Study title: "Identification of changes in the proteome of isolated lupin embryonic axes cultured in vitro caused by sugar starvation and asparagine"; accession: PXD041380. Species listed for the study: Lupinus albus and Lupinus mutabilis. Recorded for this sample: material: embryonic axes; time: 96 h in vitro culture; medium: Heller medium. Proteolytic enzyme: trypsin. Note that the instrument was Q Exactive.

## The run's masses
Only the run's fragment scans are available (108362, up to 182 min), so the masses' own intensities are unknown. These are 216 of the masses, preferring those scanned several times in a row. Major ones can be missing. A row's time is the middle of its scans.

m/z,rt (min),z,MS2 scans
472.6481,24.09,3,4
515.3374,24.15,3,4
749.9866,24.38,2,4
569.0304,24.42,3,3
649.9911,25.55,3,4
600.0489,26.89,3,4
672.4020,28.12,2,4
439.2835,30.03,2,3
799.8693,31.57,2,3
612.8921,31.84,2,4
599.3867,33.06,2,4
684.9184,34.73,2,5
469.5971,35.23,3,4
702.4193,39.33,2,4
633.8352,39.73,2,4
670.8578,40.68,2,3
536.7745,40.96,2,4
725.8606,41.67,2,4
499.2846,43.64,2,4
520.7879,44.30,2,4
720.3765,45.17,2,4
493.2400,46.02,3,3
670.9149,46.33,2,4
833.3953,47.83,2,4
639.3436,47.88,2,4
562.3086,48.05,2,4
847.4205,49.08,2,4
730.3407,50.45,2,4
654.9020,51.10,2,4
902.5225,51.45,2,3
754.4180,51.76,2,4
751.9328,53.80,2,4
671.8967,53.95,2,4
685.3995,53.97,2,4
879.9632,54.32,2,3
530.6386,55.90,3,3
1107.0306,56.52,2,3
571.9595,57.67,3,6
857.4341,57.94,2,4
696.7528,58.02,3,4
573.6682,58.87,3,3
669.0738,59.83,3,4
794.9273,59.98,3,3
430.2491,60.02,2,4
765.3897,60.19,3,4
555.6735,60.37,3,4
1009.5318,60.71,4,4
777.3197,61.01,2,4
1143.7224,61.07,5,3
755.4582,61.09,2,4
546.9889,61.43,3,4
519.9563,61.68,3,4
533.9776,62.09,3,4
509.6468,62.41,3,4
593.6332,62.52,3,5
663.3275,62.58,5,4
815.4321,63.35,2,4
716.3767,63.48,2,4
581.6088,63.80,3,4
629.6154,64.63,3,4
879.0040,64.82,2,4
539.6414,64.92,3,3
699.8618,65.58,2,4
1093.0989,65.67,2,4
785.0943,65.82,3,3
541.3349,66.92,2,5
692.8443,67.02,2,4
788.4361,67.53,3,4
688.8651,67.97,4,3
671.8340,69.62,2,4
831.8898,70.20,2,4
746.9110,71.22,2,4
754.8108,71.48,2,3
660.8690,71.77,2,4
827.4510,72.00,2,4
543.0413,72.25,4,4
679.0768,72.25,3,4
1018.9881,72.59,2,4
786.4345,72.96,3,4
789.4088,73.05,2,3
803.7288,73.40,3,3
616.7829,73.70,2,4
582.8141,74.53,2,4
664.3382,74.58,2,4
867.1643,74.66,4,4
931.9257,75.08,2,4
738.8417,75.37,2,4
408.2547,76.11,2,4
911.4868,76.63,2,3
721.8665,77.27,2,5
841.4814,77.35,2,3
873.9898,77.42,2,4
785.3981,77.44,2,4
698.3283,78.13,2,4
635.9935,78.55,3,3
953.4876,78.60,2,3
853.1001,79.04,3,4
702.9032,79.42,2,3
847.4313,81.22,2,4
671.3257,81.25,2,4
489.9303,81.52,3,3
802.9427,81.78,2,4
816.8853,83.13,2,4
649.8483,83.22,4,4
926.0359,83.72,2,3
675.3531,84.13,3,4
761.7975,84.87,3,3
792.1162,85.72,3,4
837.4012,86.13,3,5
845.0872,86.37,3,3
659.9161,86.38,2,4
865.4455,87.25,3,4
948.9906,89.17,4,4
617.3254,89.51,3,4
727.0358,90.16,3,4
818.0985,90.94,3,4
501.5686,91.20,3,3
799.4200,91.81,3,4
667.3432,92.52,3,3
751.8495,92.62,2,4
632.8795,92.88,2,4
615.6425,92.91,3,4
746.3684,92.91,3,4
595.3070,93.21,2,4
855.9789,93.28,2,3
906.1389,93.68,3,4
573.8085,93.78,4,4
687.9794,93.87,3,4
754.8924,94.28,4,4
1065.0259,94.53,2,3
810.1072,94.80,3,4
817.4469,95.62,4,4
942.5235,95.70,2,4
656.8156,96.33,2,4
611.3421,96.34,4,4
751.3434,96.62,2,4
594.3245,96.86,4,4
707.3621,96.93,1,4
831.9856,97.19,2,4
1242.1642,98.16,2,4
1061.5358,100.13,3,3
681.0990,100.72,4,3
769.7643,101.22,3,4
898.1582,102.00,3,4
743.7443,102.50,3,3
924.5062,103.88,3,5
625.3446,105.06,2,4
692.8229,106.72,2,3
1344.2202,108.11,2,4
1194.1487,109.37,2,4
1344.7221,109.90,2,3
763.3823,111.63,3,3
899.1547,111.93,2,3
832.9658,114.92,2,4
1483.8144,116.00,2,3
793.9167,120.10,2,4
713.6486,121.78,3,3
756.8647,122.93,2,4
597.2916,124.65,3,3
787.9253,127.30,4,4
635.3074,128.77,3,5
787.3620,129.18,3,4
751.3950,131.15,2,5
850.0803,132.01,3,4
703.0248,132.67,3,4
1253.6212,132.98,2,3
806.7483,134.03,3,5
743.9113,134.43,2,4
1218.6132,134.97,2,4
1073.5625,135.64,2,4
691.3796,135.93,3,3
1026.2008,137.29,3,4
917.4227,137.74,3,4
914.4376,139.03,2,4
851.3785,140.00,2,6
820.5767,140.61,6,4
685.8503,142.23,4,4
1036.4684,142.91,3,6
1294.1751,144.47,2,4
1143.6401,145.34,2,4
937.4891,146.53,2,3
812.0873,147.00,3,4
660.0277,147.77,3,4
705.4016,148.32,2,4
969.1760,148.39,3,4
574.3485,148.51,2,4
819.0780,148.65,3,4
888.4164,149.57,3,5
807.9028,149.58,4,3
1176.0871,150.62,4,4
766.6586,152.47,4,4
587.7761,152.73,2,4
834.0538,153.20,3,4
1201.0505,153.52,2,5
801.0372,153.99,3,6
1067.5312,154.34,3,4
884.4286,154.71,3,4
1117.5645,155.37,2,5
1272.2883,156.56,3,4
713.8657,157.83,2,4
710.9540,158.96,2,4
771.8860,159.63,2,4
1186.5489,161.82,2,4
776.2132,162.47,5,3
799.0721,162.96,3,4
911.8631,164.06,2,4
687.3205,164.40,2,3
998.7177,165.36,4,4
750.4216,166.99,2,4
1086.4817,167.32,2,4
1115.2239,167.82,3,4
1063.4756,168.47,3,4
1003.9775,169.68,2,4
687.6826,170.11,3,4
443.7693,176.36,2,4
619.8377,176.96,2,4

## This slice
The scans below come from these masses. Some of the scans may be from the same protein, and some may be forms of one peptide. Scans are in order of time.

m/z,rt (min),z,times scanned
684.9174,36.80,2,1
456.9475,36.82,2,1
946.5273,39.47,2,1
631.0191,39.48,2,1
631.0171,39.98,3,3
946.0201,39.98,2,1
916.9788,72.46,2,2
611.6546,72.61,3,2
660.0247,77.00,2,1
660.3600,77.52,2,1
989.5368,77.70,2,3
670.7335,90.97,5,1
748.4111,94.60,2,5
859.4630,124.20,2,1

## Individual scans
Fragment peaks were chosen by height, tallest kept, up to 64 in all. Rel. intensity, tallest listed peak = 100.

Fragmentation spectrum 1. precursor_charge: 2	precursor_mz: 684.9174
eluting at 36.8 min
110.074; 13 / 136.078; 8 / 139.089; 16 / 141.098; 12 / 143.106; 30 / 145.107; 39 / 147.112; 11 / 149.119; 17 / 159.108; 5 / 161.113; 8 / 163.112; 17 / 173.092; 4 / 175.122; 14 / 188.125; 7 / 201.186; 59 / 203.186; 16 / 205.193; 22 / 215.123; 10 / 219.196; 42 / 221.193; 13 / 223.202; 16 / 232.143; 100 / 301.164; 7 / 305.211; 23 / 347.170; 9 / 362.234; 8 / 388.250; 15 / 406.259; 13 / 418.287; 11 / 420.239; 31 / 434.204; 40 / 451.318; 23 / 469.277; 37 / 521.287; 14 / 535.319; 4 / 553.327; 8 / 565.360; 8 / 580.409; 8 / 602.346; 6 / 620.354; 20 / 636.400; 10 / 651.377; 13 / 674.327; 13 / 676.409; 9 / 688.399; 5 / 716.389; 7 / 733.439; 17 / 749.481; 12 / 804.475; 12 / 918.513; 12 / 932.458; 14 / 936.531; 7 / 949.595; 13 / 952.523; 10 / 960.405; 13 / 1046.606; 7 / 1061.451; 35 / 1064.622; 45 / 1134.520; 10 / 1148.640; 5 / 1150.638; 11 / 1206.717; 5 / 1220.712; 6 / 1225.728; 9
Peak identities: 305.21 [cleaved tag] | 420.24 [b1] | 451.32 [y1] | 521.29 [b2] | 565.36 [y2] | 602.35 [b3-H2O] | 620.35 [b3] | 636.40 [y3] | 676.41 [p-NH3^2] | 733.44 [b4] | 749.48 [y4] | 804.48 [b5] | 918.51 [b6] | 949.60 [y6]
Suggested sequence: [+304.2054]-DTVLANK[+304.2054]
Estimated confidence: 99%
Alternatives: -

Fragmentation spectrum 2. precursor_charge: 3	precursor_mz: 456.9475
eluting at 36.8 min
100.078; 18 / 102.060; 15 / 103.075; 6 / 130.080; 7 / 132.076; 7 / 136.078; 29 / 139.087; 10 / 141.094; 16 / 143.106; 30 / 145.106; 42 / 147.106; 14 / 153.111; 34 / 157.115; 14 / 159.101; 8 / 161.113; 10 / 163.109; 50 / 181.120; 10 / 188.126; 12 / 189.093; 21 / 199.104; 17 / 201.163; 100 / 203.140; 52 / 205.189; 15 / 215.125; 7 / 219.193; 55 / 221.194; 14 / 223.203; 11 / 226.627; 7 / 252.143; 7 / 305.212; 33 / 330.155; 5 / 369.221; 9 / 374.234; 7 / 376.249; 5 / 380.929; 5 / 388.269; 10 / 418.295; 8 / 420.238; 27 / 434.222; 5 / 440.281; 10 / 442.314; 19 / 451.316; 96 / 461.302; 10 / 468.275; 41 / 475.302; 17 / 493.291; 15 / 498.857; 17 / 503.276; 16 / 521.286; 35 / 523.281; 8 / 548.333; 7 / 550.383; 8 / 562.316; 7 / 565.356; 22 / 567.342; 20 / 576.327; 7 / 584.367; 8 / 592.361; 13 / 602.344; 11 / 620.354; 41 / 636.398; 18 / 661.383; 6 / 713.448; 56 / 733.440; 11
Same neutral mass as scan 1, at another charge and at about the same time. Recurring here: that scan's b1, b2, b3, b4, y1, y2 and y3.
Peak identities: 305.21 [cleaved tag] | 420.24 [b1] | 451.32 [y1] | 475.30 [y6^2] | 493.29 [a2] | 503.28 [b2-H2O] | 521.29 [b2] | 548.33 [y2-NH3] | 565.36 [y2] | 592.36 [a3] | 602.34 [b3-H2O] | 620.35 [b3] | 636.40 [y3] | 733.44 [b4]
Suggested sequence: [+304.2054]-DTVLANK[+304.2054]
Estimated confidence: 99%
Alternatives: -

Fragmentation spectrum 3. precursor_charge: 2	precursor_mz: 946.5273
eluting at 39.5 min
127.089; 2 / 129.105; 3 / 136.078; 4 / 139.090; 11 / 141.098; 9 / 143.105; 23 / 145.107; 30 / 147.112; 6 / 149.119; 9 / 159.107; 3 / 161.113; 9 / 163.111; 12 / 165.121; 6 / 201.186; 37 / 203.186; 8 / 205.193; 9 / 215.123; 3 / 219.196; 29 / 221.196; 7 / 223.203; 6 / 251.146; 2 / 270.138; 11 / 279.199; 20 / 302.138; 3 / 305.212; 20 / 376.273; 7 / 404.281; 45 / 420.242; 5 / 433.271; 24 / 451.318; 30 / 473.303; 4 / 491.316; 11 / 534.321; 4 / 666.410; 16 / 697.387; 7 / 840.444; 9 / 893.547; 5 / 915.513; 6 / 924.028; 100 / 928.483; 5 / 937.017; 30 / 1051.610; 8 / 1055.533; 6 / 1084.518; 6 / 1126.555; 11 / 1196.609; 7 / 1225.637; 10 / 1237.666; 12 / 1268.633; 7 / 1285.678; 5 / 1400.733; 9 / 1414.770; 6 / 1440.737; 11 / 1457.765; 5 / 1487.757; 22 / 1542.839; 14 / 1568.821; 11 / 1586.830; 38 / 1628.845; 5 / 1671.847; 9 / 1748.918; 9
Peak identities: 136.08 [immonium Y] | 305.21 [cleaved tag] | 404.28 [b1] | 451.32 [y1] | 473.30 [b2-H2O] | 491.32 [b2] | 666.41 [y3] | 840.44 [b5] | 893.55 [y6] | 937.02 [p-H2O^2] | 1051.61 [y8] | 1055.53 [b8] | 1126.56 [b9] | 1225.64 [b10] | 1237.67 [y10] | 1400.73 [y11] | 1440.74 [b12] | 1487.76 [y12]
Suggested sequence: [+304.2054]-VSYGEGTGAVSQK[+304.2054] at M+1
Estimated confidence: 99%
Alternatives: -

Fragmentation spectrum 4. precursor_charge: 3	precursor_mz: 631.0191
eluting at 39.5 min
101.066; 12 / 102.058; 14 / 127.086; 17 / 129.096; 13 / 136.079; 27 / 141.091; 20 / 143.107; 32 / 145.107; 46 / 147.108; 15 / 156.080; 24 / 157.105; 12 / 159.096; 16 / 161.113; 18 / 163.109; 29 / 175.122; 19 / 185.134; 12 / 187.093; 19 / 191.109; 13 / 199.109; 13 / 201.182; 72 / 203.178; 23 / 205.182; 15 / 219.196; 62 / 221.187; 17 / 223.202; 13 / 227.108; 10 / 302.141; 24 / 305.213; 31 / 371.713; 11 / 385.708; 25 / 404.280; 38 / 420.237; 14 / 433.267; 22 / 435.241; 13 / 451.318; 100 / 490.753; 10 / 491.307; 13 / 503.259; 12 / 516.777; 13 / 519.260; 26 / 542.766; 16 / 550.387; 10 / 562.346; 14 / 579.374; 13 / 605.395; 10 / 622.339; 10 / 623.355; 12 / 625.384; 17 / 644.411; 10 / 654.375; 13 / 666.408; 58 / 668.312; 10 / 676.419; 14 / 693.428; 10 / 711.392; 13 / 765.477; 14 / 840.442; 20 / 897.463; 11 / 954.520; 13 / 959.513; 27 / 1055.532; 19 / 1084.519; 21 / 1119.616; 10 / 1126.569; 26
Peak identities: 305.21 [cleaved tag] | 404.28 [b1] | 451.32 [y1] | 491.31 [b2] | 562.35 [y2-NH3] | 579.37 [y2] | 654.38 [b3] | 666.41 [y3] | 711.39 [b4] | 765.48 [y4] | 840.44 [b5] | 897.46 [b6] | 1055.53 [b8] | 1126.57 [b9]
Suggested sequence: [+304.2054]-VSYGEGTGAVSQK[+304.2054]
Estimated confidence: 99%
Alternatives: -

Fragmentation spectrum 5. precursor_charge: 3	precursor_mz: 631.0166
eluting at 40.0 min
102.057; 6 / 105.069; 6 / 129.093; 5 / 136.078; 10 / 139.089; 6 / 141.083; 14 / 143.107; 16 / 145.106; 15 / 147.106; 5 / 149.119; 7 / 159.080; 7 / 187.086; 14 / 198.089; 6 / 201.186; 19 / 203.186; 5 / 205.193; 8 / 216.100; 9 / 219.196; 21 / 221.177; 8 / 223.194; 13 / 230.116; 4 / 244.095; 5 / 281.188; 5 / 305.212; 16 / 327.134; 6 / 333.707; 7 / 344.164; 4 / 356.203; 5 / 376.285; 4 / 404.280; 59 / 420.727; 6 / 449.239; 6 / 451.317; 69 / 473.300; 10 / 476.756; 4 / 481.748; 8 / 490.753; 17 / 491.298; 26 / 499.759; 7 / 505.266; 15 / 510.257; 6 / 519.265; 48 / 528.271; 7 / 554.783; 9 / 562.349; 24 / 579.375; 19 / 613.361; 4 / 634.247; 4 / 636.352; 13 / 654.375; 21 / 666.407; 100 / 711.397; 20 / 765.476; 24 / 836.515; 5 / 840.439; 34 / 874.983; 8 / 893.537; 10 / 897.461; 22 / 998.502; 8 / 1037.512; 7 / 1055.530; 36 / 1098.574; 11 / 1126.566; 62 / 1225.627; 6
The same precursor as scan 4. Recurring here: that scan's b5, b6, b8, b9, y1, y2, y3 and y4.
Peak identities: 136.08 [immonium Y] | 305.21 [cleaved tag] | 333.71 [y3^2] | 376.29 [a1] | 404.28 [b1] | 451.32 [y1] | 473.30 [b2-H2O] | 562.35 [y2-NH3] | 579.38 [y2] | 654.38 [b3] | 666.41 [y3] | 711.40 [b4] | 765.48 [y4] | 836.52 [y5] | 840.44 [b5] | 893.54 [y6] | 897.46 [b6] | 998.50 [b7] | 1037.51 [b8-H2O] | 1055.53 [b8] | 1098.57 [a9] | 1126.57 [b9] | 1225.63 [b10]
Suggested sequence: [+304.2054]-VSYGEGTGAVSQK[+304.2054]
Estimated confidence: 99%
Alternatives: -

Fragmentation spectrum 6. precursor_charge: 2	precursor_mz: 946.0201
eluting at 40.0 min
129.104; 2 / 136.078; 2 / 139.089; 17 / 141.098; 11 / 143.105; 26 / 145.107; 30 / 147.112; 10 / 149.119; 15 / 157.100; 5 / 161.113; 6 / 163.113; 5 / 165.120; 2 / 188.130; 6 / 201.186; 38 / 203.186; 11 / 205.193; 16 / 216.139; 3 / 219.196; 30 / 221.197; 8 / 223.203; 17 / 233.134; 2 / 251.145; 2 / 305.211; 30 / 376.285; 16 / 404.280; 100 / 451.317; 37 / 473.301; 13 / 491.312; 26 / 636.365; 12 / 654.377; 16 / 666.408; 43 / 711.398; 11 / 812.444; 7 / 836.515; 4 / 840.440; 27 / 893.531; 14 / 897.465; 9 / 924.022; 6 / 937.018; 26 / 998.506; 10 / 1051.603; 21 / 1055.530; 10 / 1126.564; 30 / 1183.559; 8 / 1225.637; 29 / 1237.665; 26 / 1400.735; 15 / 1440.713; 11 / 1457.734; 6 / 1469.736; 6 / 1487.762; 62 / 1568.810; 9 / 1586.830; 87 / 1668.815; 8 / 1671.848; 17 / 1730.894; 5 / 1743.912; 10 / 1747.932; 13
Same neutral mass as scan 5, in a different charge state and at about the same time. Recurring here: scan 5's b7, b8, b9, b10, y1, y3, y5 and y6.
Peak identities: 136.08 [immonium Y] | 305.21 [cleaved tag] | 376.29 [a1] | 404.28 [b1] | 451.32 [y1] | 473.30 [b2-H2O] | 491.31 [b2] | 636.37 [b3-H2O] | 654.38 [b3] | 666.41 [y3] | 711.40 [b4] | 812.44 [a5] | 836.52 [y5] | 840.44 [b5] | 893.53 [y6] | 897.47 [b6] | 937.02 [p-H2O^2] | 998.51 [b7] | 1051.60 [y8] | 1055.53 [b8] | 1126.56 [b9] | 1225.64 [b10] | 1237.67 [y10] | 1400.74 [y11] | 1440.71 [b12] | 1469.74 [y12-H2O] | 1487.76 [y12]
Suggested sequence: [+304.2054]-VSYGEGTGAVSQK[+304.2054]
Estimated confidence: 99%
Alternatives: -

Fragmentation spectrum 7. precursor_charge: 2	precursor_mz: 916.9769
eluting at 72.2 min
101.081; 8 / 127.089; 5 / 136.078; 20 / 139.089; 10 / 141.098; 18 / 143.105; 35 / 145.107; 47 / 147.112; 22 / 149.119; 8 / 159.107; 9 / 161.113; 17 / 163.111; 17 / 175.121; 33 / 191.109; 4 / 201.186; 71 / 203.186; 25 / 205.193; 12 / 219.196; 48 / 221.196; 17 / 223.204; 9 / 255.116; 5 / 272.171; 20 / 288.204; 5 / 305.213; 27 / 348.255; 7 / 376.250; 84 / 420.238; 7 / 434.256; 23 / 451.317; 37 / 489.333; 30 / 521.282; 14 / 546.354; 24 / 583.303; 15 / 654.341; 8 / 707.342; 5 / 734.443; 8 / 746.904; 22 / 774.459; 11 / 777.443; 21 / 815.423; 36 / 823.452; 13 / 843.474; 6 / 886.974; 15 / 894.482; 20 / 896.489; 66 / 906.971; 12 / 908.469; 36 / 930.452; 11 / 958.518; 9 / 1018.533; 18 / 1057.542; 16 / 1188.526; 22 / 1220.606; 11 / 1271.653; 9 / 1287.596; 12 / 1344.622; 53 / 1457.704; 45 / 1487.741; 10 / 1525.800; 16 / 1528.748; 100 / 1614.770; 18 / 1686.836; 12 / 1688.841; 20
Peak identities: 175.12 [y1] | 288.20 [y2] | 305.21 [cleaved tag] | 348.26 [a1] | 376.25 [b1] | 489.33 [b2] | 546.35 [b3] | 774.46 [b5] | 815.42 [y7] | 908.47 [p-NH3^2] | 930.45 [y8] | 1018.53 [b7] | 1188.53 [y10] | 1220.61 [b9] | 1287.60 [y11] | 1344.62 [y12] | 1457.70 [y13]
Suggested sequence: [+304.2054]-ALGVEEDMAHTSIR
Estimated confidence: 99%
Alternatives: -

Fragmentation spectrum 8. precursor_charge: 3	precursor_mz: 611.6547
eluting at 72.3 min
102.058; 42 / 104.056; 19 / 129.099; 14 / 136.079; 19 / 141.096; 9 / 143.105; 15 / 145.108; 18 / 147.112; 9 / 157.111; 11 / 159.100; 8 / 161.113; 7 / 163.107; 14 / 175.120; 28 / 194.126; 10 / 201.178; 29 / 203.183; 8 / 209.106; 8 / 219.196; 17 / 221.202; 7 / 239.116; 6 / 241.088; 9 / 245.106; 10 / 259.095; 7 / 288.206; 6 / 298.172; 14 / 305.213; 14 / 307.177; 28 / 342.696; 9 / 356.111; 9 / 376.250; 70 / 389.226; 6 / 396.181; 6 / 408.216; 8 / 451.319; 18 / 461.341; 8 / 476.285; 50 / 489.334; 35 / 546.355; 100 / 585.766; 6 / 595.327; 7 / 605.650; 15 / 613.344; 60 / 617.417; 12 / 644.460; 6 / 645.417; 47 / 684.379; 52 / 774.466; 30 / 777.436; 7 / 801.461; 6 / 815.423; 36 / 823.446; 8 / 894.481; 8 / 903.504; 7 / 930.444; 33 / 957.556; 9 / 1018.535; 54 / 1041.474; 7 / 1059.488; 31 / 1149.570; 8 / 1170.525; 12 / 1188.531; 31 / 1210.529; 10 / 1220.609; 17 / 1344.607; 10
Same neutral mass as scan 7, in a different charge state and at about the same time. The peaks in common include that scan's b7, b9, y1, y2, y7, y8, y10 and y12.
Peak identities: 104.06 [immonium M] | 175.12 [y1] | 259.10 [internal-EE] | 288.21 [y2] | 298.17 [y5-H2O^2] | 305.21 [cleaved tag] | 307.18 [y5^2] | 342.70 [y6^2] | 376.25 [b1] | 408.22 [y7^2] | 461.34 [a2] | 476.29 [y4] | 489.33 [b2] | 546.36 [b3] | 585.77 [y10-H2O^2] | 595.33 [y5-H2O] | 605.65 [p-H2O^3] | 613.34 [y5] | 645.42 [b4] | 684.38 [y6] | 774.47 [b5] | 815.42 [y7] | 903.50 [b6] | 930.44 [y8] | 1018.54 [b7] | 1041.47 [y9-H2O] | 1059.49 [y9] | 1149.57 [b8] | 1170.53 [y10-H2O] | 1188.53 [y10] | 1220.61 [b9] | 1344.61 [y12]
Suggested sequence: [+304.2054]-ALGVEEDMAHTSIR
Estimated confidence: 99%
Alternatives: -

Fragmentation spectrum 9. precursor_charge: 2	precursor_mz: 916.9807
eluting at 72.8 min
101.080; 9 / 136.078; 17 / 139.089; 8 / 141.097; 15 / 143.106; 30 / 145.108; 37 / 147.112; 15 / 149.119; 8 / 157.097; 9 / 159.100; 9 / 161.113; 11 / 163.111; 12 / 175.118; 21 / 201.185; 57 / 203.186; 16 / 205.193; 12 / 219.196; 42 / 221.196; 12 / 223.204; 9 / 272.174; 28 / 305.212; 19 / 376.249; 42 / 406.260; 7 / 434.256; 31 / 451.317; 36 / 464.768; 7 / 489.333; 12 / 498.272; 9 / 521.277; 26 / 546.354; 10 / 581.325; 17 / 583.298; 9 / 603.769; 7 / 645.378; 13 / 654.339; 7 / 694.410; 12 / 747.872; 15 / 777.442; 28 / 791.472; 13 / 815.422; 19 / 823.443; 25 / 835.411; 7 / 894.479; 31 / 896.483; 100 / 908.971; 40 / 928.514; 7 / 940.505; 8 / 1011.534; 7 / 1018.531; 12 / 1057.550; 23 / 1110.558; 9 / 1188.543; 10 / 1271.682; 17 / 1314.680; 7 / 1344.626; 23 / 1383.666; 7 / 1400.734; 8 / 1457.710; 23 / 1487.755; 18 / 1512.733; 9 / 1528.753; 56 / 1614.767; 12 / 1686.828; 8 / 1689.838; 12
Same neutral mass as scan 8, at another charge and at about the same time. Shared peaks include scan 8's b1, b2, b3, b7, y1, y7, y10 and y12.
Peak identities: 175.12 [y1] | 305.21 [cleaved tag] | 376.25 [b1] | 489.33 [b2] | 546.35 [b3] | 815.42 [y7] | 1018.53 [b7] | 1188.54 [y10] | 1344.63 [y12] | 1457.71 [y13]
Suggested sequence: [+304.2054]-ALGVEEDMAHTSIR
Estimated confidence: 90%
Alternatives: -

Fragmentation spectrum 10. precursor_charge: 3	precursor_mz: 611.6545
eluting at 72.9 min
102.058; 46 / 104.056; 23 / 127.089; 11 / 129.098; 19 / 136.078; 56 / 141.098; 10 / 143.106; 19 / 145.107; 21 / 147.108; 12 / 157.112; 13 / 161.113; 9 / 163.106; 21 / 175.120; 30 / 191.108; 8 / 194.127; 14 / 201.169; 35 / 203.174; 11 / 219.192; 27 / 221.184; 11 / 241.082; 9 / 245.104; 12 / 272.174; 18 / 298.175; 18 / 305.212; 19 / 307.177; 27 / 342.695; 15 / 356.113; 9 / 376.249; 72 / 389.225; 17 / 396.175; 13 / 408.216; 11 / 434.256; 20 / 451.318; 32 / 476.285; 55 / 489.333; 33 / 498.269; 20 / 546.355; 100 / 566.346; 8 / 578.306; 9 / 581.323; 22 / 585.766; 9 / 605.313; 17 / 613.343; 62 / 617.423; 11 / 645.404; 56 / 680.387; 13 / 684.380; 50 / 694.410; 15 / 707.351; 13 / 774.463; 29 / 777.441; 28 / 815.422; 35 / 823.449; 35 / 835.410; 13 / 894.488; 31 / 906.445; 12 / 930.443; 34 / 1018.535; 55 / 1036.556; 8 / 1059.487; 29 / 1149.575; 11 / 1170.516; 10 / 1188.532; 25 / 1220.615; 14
Same precursor as scan 8. Shared peaks include that scan's y5^2, y6, y6^2, y7, y7^2, y8, y9 and y10.
Peak identities: 104.06 [immonium M] | 175.12 [y1] | 298.18 [y5-H2O^2] | 305.21 [cleaved tag] | 307.18 [y5^2] | 342.70 [y6^2] | 376.25 [b1] | 408.22 [y7^2] | 476.29 [y4] | 489.33 [b2] | 546.36 [b3] | 585.77 [y10-H2O^2] | 613.34 [y5] | 684.38 [y6] | 774.46 [b5] | 815.42 [y7] | 930.44 [y8] | 1018.54 [b7] | 1059.49 [y9] | 1149.58 [b8] | 1170.52 [y10-H2O] | 1188.53 [y10] | 1220.62 [b9]
Suggested sequence: [+304.2054]-ALGVEEDMAHTSIR
Estimated confidence: 99%
Alternatives: -

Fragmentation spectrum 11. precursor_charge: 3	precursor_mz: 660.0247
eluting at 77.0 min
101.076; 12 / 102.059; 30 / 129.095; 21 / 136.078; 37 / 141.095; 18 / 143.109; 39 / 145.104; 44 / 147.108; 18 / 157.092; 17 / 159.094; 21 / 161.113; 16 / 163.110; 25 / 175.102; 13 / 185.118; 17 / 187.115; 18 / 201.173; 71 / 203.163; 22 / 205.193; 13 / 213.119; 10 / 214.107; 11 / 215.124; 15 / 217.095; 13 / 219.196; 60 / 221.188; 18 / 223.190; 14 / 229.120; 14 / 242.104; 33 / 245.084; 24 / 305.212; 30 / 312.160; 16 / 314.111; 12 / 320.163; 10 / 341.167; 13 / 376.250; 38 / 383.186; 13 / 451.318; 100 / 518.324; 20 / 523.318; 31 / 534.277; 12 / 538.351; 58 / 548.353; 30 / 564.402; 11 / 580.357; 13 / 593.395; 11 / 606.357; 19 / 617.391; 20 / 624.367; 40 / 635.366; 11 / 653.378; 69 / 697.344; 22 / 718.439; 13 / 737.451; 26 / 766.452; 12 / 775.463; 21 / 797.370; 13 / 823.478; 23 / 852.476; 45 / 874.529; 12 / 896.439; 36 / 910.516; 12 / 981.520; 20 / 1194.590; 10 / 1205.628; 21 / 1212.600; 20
Peak identities: 305.21 [cleaved tag] | 376.25 [b1] | 451.32 [y1] | 523.32 [b2] | 538.35 [y2] | 606.36 [b3-H2O] | 624.37 [b3] | 635.37 [y3-H2O] | 653.38 [y3] | 737.45 [b4] | 823.48 [y5] | 852.48 [b5] | 910.52 [y6] | 981.52 [b6] | 1194.59 [b9-H2O] | 1212.60 [b9]
Suggested sequence: [+304.2054]-AFTIDESSGLDSK[+304.2054]
Estimated confidence: 99%
Alternatives: -

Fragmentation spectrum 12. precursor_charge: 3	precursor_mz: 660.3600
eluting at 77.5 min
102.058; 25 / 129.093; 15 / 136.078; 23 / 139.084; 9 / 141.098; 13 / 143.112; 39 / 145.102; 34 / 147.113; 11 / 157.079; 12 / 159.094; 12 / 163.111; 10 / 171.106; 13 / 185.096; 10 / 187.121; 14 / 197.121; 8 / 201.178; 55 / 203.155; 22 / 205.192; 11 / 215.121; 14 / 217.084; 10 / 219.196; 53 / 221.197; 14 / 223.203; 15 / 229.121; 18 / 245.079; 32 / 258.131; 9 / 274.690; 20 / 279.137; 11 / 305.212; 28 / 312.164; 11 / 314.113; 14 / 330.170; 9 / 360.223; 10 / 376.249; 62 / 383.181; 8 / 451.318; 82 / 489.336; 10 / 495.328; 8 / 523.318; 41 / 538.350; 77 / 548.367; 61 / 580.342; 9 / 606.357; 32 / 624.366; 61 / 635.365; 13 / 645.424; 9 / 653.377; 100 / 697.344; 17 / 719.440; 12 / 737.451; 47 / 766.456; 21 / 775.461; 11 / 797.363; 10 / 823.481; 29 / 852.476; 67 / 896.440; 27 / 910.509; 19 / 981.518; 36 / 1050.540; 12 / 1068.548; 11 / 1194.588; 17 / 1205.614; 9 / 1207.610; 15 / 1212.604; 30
Peak identities: 305.21 [cleaved tag] | 376.25 [b1] | 451.32 [y1] | 495.33 [a2] | 523.32 [b2] | 538.35 [y2] | 606.36 [b3-H2O] | 624.37 [b3] | 635.37 [y3-H2O] | 653.38 [y3] | 719.44 [b4-H2O] | 737.45 [b4] | 766.46 [y4] | 823.48 [y5] | 852.48 [b5] | 910.51 [y6] | 981.52 [b6] | 1050.54 [b7-H2O] | 1068.55 [b7] | 1194.59 [b9-H2O] | 1212.60 [b9]
Suggested sequence: [+304.2054]-AFTIDESSGLDSK[+304.2054] at M+1
Estimated confidence: 99%
Alternatives: -

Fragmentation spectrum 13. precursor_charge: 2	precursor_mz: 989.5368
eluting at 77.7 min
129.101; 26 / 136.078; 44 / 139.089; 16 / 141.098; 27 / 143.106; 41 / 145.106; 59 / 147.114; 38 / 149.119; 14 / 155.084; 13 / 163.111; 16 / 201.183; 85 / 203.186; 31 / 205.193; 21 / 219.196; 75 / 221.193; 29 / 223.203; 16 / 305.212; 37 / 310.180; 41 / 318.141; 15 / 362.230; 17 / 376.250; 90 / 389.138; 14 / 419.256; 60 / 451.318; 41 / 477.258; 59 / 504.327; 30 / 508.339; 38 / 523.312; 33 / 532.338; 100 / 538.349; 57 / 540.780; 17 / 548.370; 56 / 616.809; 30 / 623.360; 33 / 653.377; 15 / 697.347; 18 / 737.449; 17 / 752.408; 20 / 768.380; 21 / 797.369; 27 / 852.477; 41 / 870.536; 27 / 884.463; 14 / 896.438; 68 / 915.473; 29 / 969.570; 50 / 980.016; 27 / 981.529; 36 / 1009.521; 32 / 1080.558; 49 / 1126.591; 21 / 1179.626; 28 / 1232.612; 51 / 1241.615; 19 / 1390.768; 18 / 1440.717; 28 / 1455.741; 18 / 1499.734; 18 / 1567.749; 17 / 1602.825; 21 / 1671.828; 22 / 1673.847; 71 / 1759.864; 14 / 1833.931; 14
The same neutral mass as scan 11, in a different charge state. The peaks in common include that scan's b1, b2, b4, b5, y1, y2 and y3.
Peak identities: 305.21 [cleaved tag] | 376.25 [b1] | 451.32 [y1] | 523.31 [b2] | 538.35 [y2] | 653.38 [y3] | 737.45 [b4] | 852.48 [b5] | 1126.59 [y8] | 1241.62 [y9] | 1440.72 [b11] | 1455.74 [y11] | 1602.83 [y12]
Suggested sequence: [+304.2054]-AFTIDESSGLDSK[+304.2054]
Estimated confidence: 99%
Alternatives: -

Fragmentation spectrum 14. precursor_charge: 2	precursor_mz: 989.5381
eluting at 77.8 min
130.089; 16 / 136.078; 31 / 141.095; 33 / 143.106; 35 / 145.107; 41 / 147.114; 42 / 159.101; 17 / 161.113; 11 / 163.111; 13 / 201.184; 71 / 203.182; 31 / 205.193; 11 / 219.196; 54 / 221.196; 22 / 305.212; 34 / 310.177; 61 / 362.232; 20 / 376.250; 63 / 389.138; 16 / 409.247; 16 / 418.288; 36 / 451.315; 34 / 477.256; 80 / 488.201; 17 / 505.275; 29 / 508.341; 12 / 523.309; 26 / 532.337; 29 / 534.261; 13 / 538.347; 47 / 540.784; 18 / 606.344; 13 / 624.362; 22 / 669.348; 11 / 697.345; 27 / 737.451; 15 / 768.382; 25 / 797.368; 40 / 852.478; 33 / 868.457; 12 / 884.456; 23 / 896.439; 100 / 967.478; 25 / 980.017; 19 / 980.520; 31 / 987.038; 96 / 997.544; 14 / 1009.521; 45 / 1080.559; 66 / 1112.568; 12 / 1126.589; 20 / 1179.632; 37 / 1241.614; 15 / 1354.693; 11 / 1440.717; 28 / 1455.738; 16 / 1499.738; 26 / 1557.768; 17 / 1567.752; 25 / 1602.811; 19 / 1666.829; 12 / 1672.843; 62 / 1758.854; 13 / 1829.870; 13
The same precursor as scan 13 and at about the same time. The peaks in common include that scan's b5, b11, y1, y2, y8, y9, y11 and y12.
Peak identities: 305.21 [cleaved tag] | 376.25 [b1] | 451.32 [y1] | 523.31 [b2] | 538.35 [y2] | 606.34 [b3-H2O] | 624.36 [b3] | 669.35 [y10-NH3^2] | 737.45 [b4] | 852.48 [b5] | 980.52 [p-H2O^2] | 997.54 [y7] | 1126.59 [y8] | 1241.61 [y9] | 1354.69 [y10] | 1440.72 [b11] | 1455.74 [y11] | 1602.81 [y12]
Suggested sequence: [+304.2054]-AFTIDESSGLDSK[+304.2054]
Estimated confidence: 99%
Alternatives: -

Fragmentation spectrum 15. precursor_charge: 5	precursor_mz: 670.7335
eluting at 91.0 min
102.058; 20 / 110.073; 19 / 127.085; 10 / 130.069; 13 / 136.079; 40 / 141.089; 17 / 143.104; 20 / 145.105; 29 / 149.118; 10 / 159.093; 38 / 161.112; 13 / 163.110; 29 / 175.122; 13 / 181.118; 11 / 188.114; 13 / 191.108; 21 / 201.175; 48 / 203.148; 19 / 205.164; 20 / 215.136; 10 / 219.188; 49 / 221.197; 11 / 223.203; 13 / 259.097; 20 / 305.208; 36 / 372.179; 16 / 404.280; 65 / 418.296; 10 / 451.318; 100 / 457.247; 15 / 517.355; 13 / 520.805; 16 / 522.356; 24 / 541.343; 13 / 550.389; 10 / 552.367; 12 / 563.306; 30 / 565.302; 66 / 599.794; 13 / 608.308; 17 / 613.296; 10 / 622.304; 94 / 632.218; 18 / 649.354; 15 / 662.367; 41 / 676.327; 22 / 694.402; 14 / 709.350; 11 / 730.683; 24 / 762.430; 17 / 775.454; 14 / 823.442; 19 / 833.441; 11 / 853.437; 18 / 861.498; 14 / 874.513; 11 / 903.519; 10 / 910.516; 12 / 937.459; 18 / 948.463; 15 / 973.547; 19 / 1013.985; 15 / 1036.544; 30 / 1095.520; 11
Peak identities: 110.07 [immonium H] | 136.08 [immonium Y] | 159.09 [immonium W] | 372.18 [internal-PHH] | 451.32 [y1] | 563.31 [b2] | 662.37 [b3] | 676.33 [y14^3] | 730.68 [y15^3] | 775.45 [b4] | 833.44 [y11^2] | 903.52 [b5] | 948.46 [y13^2] | 1013.99 [y14^2] | 1095.52 [y15^2]
Suggested sequence: [+304.2054]-EEVLQAWYMDDSDEDQRLPHHK[+304.2054]
Estimated confidence: 90%
Alternatives: -

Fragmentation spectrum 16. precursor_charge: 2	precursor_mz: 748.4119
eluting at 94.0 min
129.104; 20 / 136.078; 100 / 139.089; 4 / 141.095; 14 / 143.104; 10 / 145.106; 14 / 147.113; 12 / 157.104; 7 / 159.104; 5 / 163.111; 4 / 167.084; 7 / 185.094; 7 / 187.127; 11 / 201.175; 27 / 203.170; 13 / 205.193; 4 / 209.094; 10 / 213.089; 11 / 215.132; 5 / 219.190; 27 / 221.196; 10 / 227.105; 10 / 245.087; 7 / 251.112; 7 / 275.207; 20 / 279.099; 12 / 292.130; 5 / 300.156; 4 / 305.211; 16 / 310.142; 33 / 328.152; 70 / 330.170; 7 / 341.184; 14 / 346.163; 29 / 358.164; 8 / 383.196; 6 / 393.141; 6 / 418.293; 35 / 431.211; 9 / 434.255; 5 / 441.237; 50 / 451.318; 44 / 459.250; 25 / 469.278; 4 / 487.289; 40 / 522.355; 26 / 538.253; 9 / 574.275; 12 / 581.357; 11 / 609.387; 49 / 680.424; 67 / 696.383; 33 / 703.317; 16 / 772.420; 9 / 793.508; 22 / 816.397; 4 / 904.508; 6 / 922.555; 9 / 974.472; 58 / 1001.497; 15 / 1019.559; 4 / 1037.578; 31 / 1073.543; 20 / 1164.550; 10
Peak identities: 227.11 [b2-H2O] | 305.21 [cleaved tag] | 328.15 [b3-H2O] | 346.16 [b3] | 431.21 [internal-TTLD] | 441.24 [b4-H2O] | 451.32 [y1] | 459.25 [b4] | 522.36 [y2] | 574.28 [b5] | 609.39 [y3] | 680.42 [y4] | 703.32 [b6] | 793.51 [y5] | 816.40 [b7] | 922.56 [y6] | 974.47 [b9] | 1019.56 [y7-H2O] | 1037.58 [y7]
Suggested sequence: [+42.0106]-TTTLDEIASAK[+304.2054]
Estimated confidence: 50%
Alternatives: [+42.0106]-TTTIDEIASAK[+304.2054] (50%)
I/L variants: identical fragment masses.

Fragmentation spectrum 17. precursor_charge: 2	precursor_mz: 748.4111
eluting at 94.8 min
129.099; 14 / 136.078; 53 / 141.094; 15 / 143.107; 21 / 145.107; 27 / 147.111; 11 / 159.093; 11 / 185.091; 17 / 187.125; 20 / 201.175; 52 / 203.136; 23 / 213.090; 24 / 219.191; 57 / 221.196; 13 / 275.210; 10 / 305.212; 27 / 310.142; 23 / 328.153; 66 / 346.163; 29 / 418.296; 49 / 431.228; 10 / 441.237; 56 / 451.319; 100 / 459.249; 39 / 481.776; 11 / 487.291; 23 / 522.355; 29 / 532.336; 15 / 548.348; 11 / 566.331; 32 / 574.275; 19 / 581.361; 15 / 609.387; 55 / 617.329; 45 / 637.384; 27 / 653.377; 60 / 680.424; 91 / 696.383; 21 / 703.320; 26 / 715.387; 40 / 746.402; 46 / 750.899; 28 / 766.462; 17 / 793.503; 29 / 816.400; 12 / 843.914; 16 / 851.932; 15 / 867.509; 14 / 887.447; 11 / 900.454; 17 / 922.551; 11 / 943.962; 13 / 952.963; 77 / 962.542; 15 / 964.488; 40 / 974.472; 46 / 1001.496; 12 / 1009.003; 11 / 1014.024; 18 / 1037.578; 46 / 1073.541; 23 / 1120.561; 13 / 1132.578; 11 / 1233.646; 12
Peak identities: 305.21 [cleaved tag] | 328.15 [b3-H2O] | 346.16 [b3] | 441.24 [b4-H2O] | 451.32 [y1] | 459.25 [b4] | 522.36 [y2] | 574.28 [b5] | 609.39 [y3] | 680.42 [y4] | 703.32 [b6] | 793.50 [y5] | 816.40 [b7] | 887.45 [b8] | 922.55 [y6] | 974.47 [b9] | 1037.58 [y7]
Suggested sequence: [+42.0106]-TTTLDEIASAK[+304.2054]
Estimated confidence: 50%
Alternatives: [+42.0106]-TTTIDEIASAK[+304.2054] (50%)
I/L variants: identical fragment masses.

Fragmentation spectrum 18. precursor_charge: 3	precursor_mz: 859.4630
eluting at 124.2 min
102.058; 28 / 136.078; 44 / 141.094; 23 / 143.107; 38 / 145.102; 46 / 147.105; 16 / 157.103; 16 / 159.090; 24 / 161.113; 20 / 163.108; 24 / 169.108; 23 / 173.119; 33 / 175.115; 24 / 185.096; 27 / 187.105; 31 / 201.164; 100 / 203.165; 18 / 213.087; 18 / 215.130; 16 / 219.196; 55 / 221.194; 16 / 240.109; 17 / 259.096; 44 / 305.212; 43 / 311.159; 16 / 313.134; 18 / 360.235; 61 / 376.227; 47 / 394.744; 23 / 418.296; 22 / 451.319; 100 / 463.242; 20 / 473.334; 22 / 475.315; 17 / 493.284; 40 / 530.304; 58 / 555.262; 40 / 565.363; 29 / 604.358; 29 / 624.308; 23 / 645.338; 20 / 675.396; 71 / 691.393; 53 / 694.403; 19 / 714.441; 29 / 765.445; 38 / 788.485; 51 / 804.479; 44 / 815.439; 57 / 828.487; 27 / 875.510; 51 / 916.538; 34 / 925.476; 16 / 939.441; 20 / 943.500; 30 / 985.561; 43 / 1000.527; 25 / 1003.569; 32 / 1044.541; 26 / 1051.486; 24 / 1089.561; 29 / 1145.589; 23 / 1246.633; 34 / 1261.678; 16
Peak identities: 159.09 [immonium W] | 376.23 [y3^2] | 451.32 [y1] | 493.28 [y5^2] | 565.36 [y2] | 691.39 [b4] | 985.56 [y5] | 1000.53 [y15^2]
Suggested sequence: [+304.2054]-GTLDGGMIELALDPHWNK[+304.2054] at M+1
Estimated confidence: 50%
Alternatives: -

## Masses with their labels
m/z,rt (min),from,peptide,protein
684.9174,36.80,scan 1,[+304.2054]-DTVLANK[+304.2054],Branched-chain-amino-acid aminotransferase (A0AAV1WY77)
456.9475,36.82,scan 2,[+304.2054]-DTVLANK[+304.2054],Branched-chain-amino-acid aminotransferase (A0AAV1WY77)
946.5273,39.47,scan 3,[+304.2054]-VSYGEGTGAVSQK[+304.2054] at M+1,Branched-chain-amino-acid aminotransferase (A0AAV1WY77)
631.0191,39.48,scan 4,[+304.2054]-VSYGEGTGAVSQK[+304.2054],Branched-chain-amino-acid aminotransferase (A0AAV1WY77)
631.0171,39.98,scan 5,[+304.2054]-VSYGEGTGAVSQK[+304.2054],Branched-chain-amino-acid aminotransferase (A0AAV1WY77)
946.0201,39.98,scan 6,[+304.2054]-VSYGEGTGAVSQK[+304.2054],Branched-chain-amino-acid aminotransferase (A0AAV1WY77)
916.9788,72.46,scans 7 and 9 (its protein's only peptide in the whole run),[+304.2054]-ALGVEEDMAHTSIR,cysteine desulfurase (A0A6A5MK93) (rests on one peptide)
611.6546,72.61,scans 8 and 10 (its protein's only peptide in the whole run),[+304.2054]-ALGVEEDMAHTSIR,cysteine desulfurase (A0A6A5MK93) (rests on one peptide)
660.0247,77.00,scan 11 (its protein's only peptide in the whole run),[+304.2054]-AFTIDESSGLDSK[+304.2054],isoamylase (A0AAV1Y1Z0) (rests on one peptide)
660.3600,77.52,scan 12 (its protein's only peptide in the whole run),[+304.2054]-AFTIDESSGLDSK[+304.2054] at M+1,isoamylase (A0AAV1Y1Z0) (rests on one peptide)
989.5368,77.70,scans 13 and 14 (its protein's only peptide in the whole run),[+304.2054]-AFTIDESSGLDSK[+304.2054],isoamylase (A0AAV1Y1Z0) (rests on one peptide)
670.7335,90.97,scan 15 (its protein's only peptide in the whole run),[+304.2054]-EEVLQAWYMDDSDEDQRLPHHK[+304.2054],Acireductone dioxygenase (A0AAV1Y254) (rests on one peptide)
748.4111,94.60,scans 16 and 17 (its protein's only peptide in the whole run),[+42.0106]-TTTLDEIASAK[+304.2054] (I or L uncertain),ubiquitinyl hydrolase 1 (A0A6A4MUU7) (rests on one peptide)
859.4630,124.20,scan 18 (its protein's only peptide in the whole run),[+304.2054]-GTLDGGMIELALDPHWNK[+304.2054] at M+1 (only a guess),"isoamylase (A0AAV1Y1Z0), if the peptide is right (rests on one peptide)"

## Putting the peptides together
- Scans 1, 2, 3, 4, 5 and 6: 2 peptides of Branched-chain-amino-acid aminotransferase (LLUT_LOCUS15424, A0AAV1WY77, Lupinus luteus). These scans cover residues 179-185 and 374-386 of its 410 residues.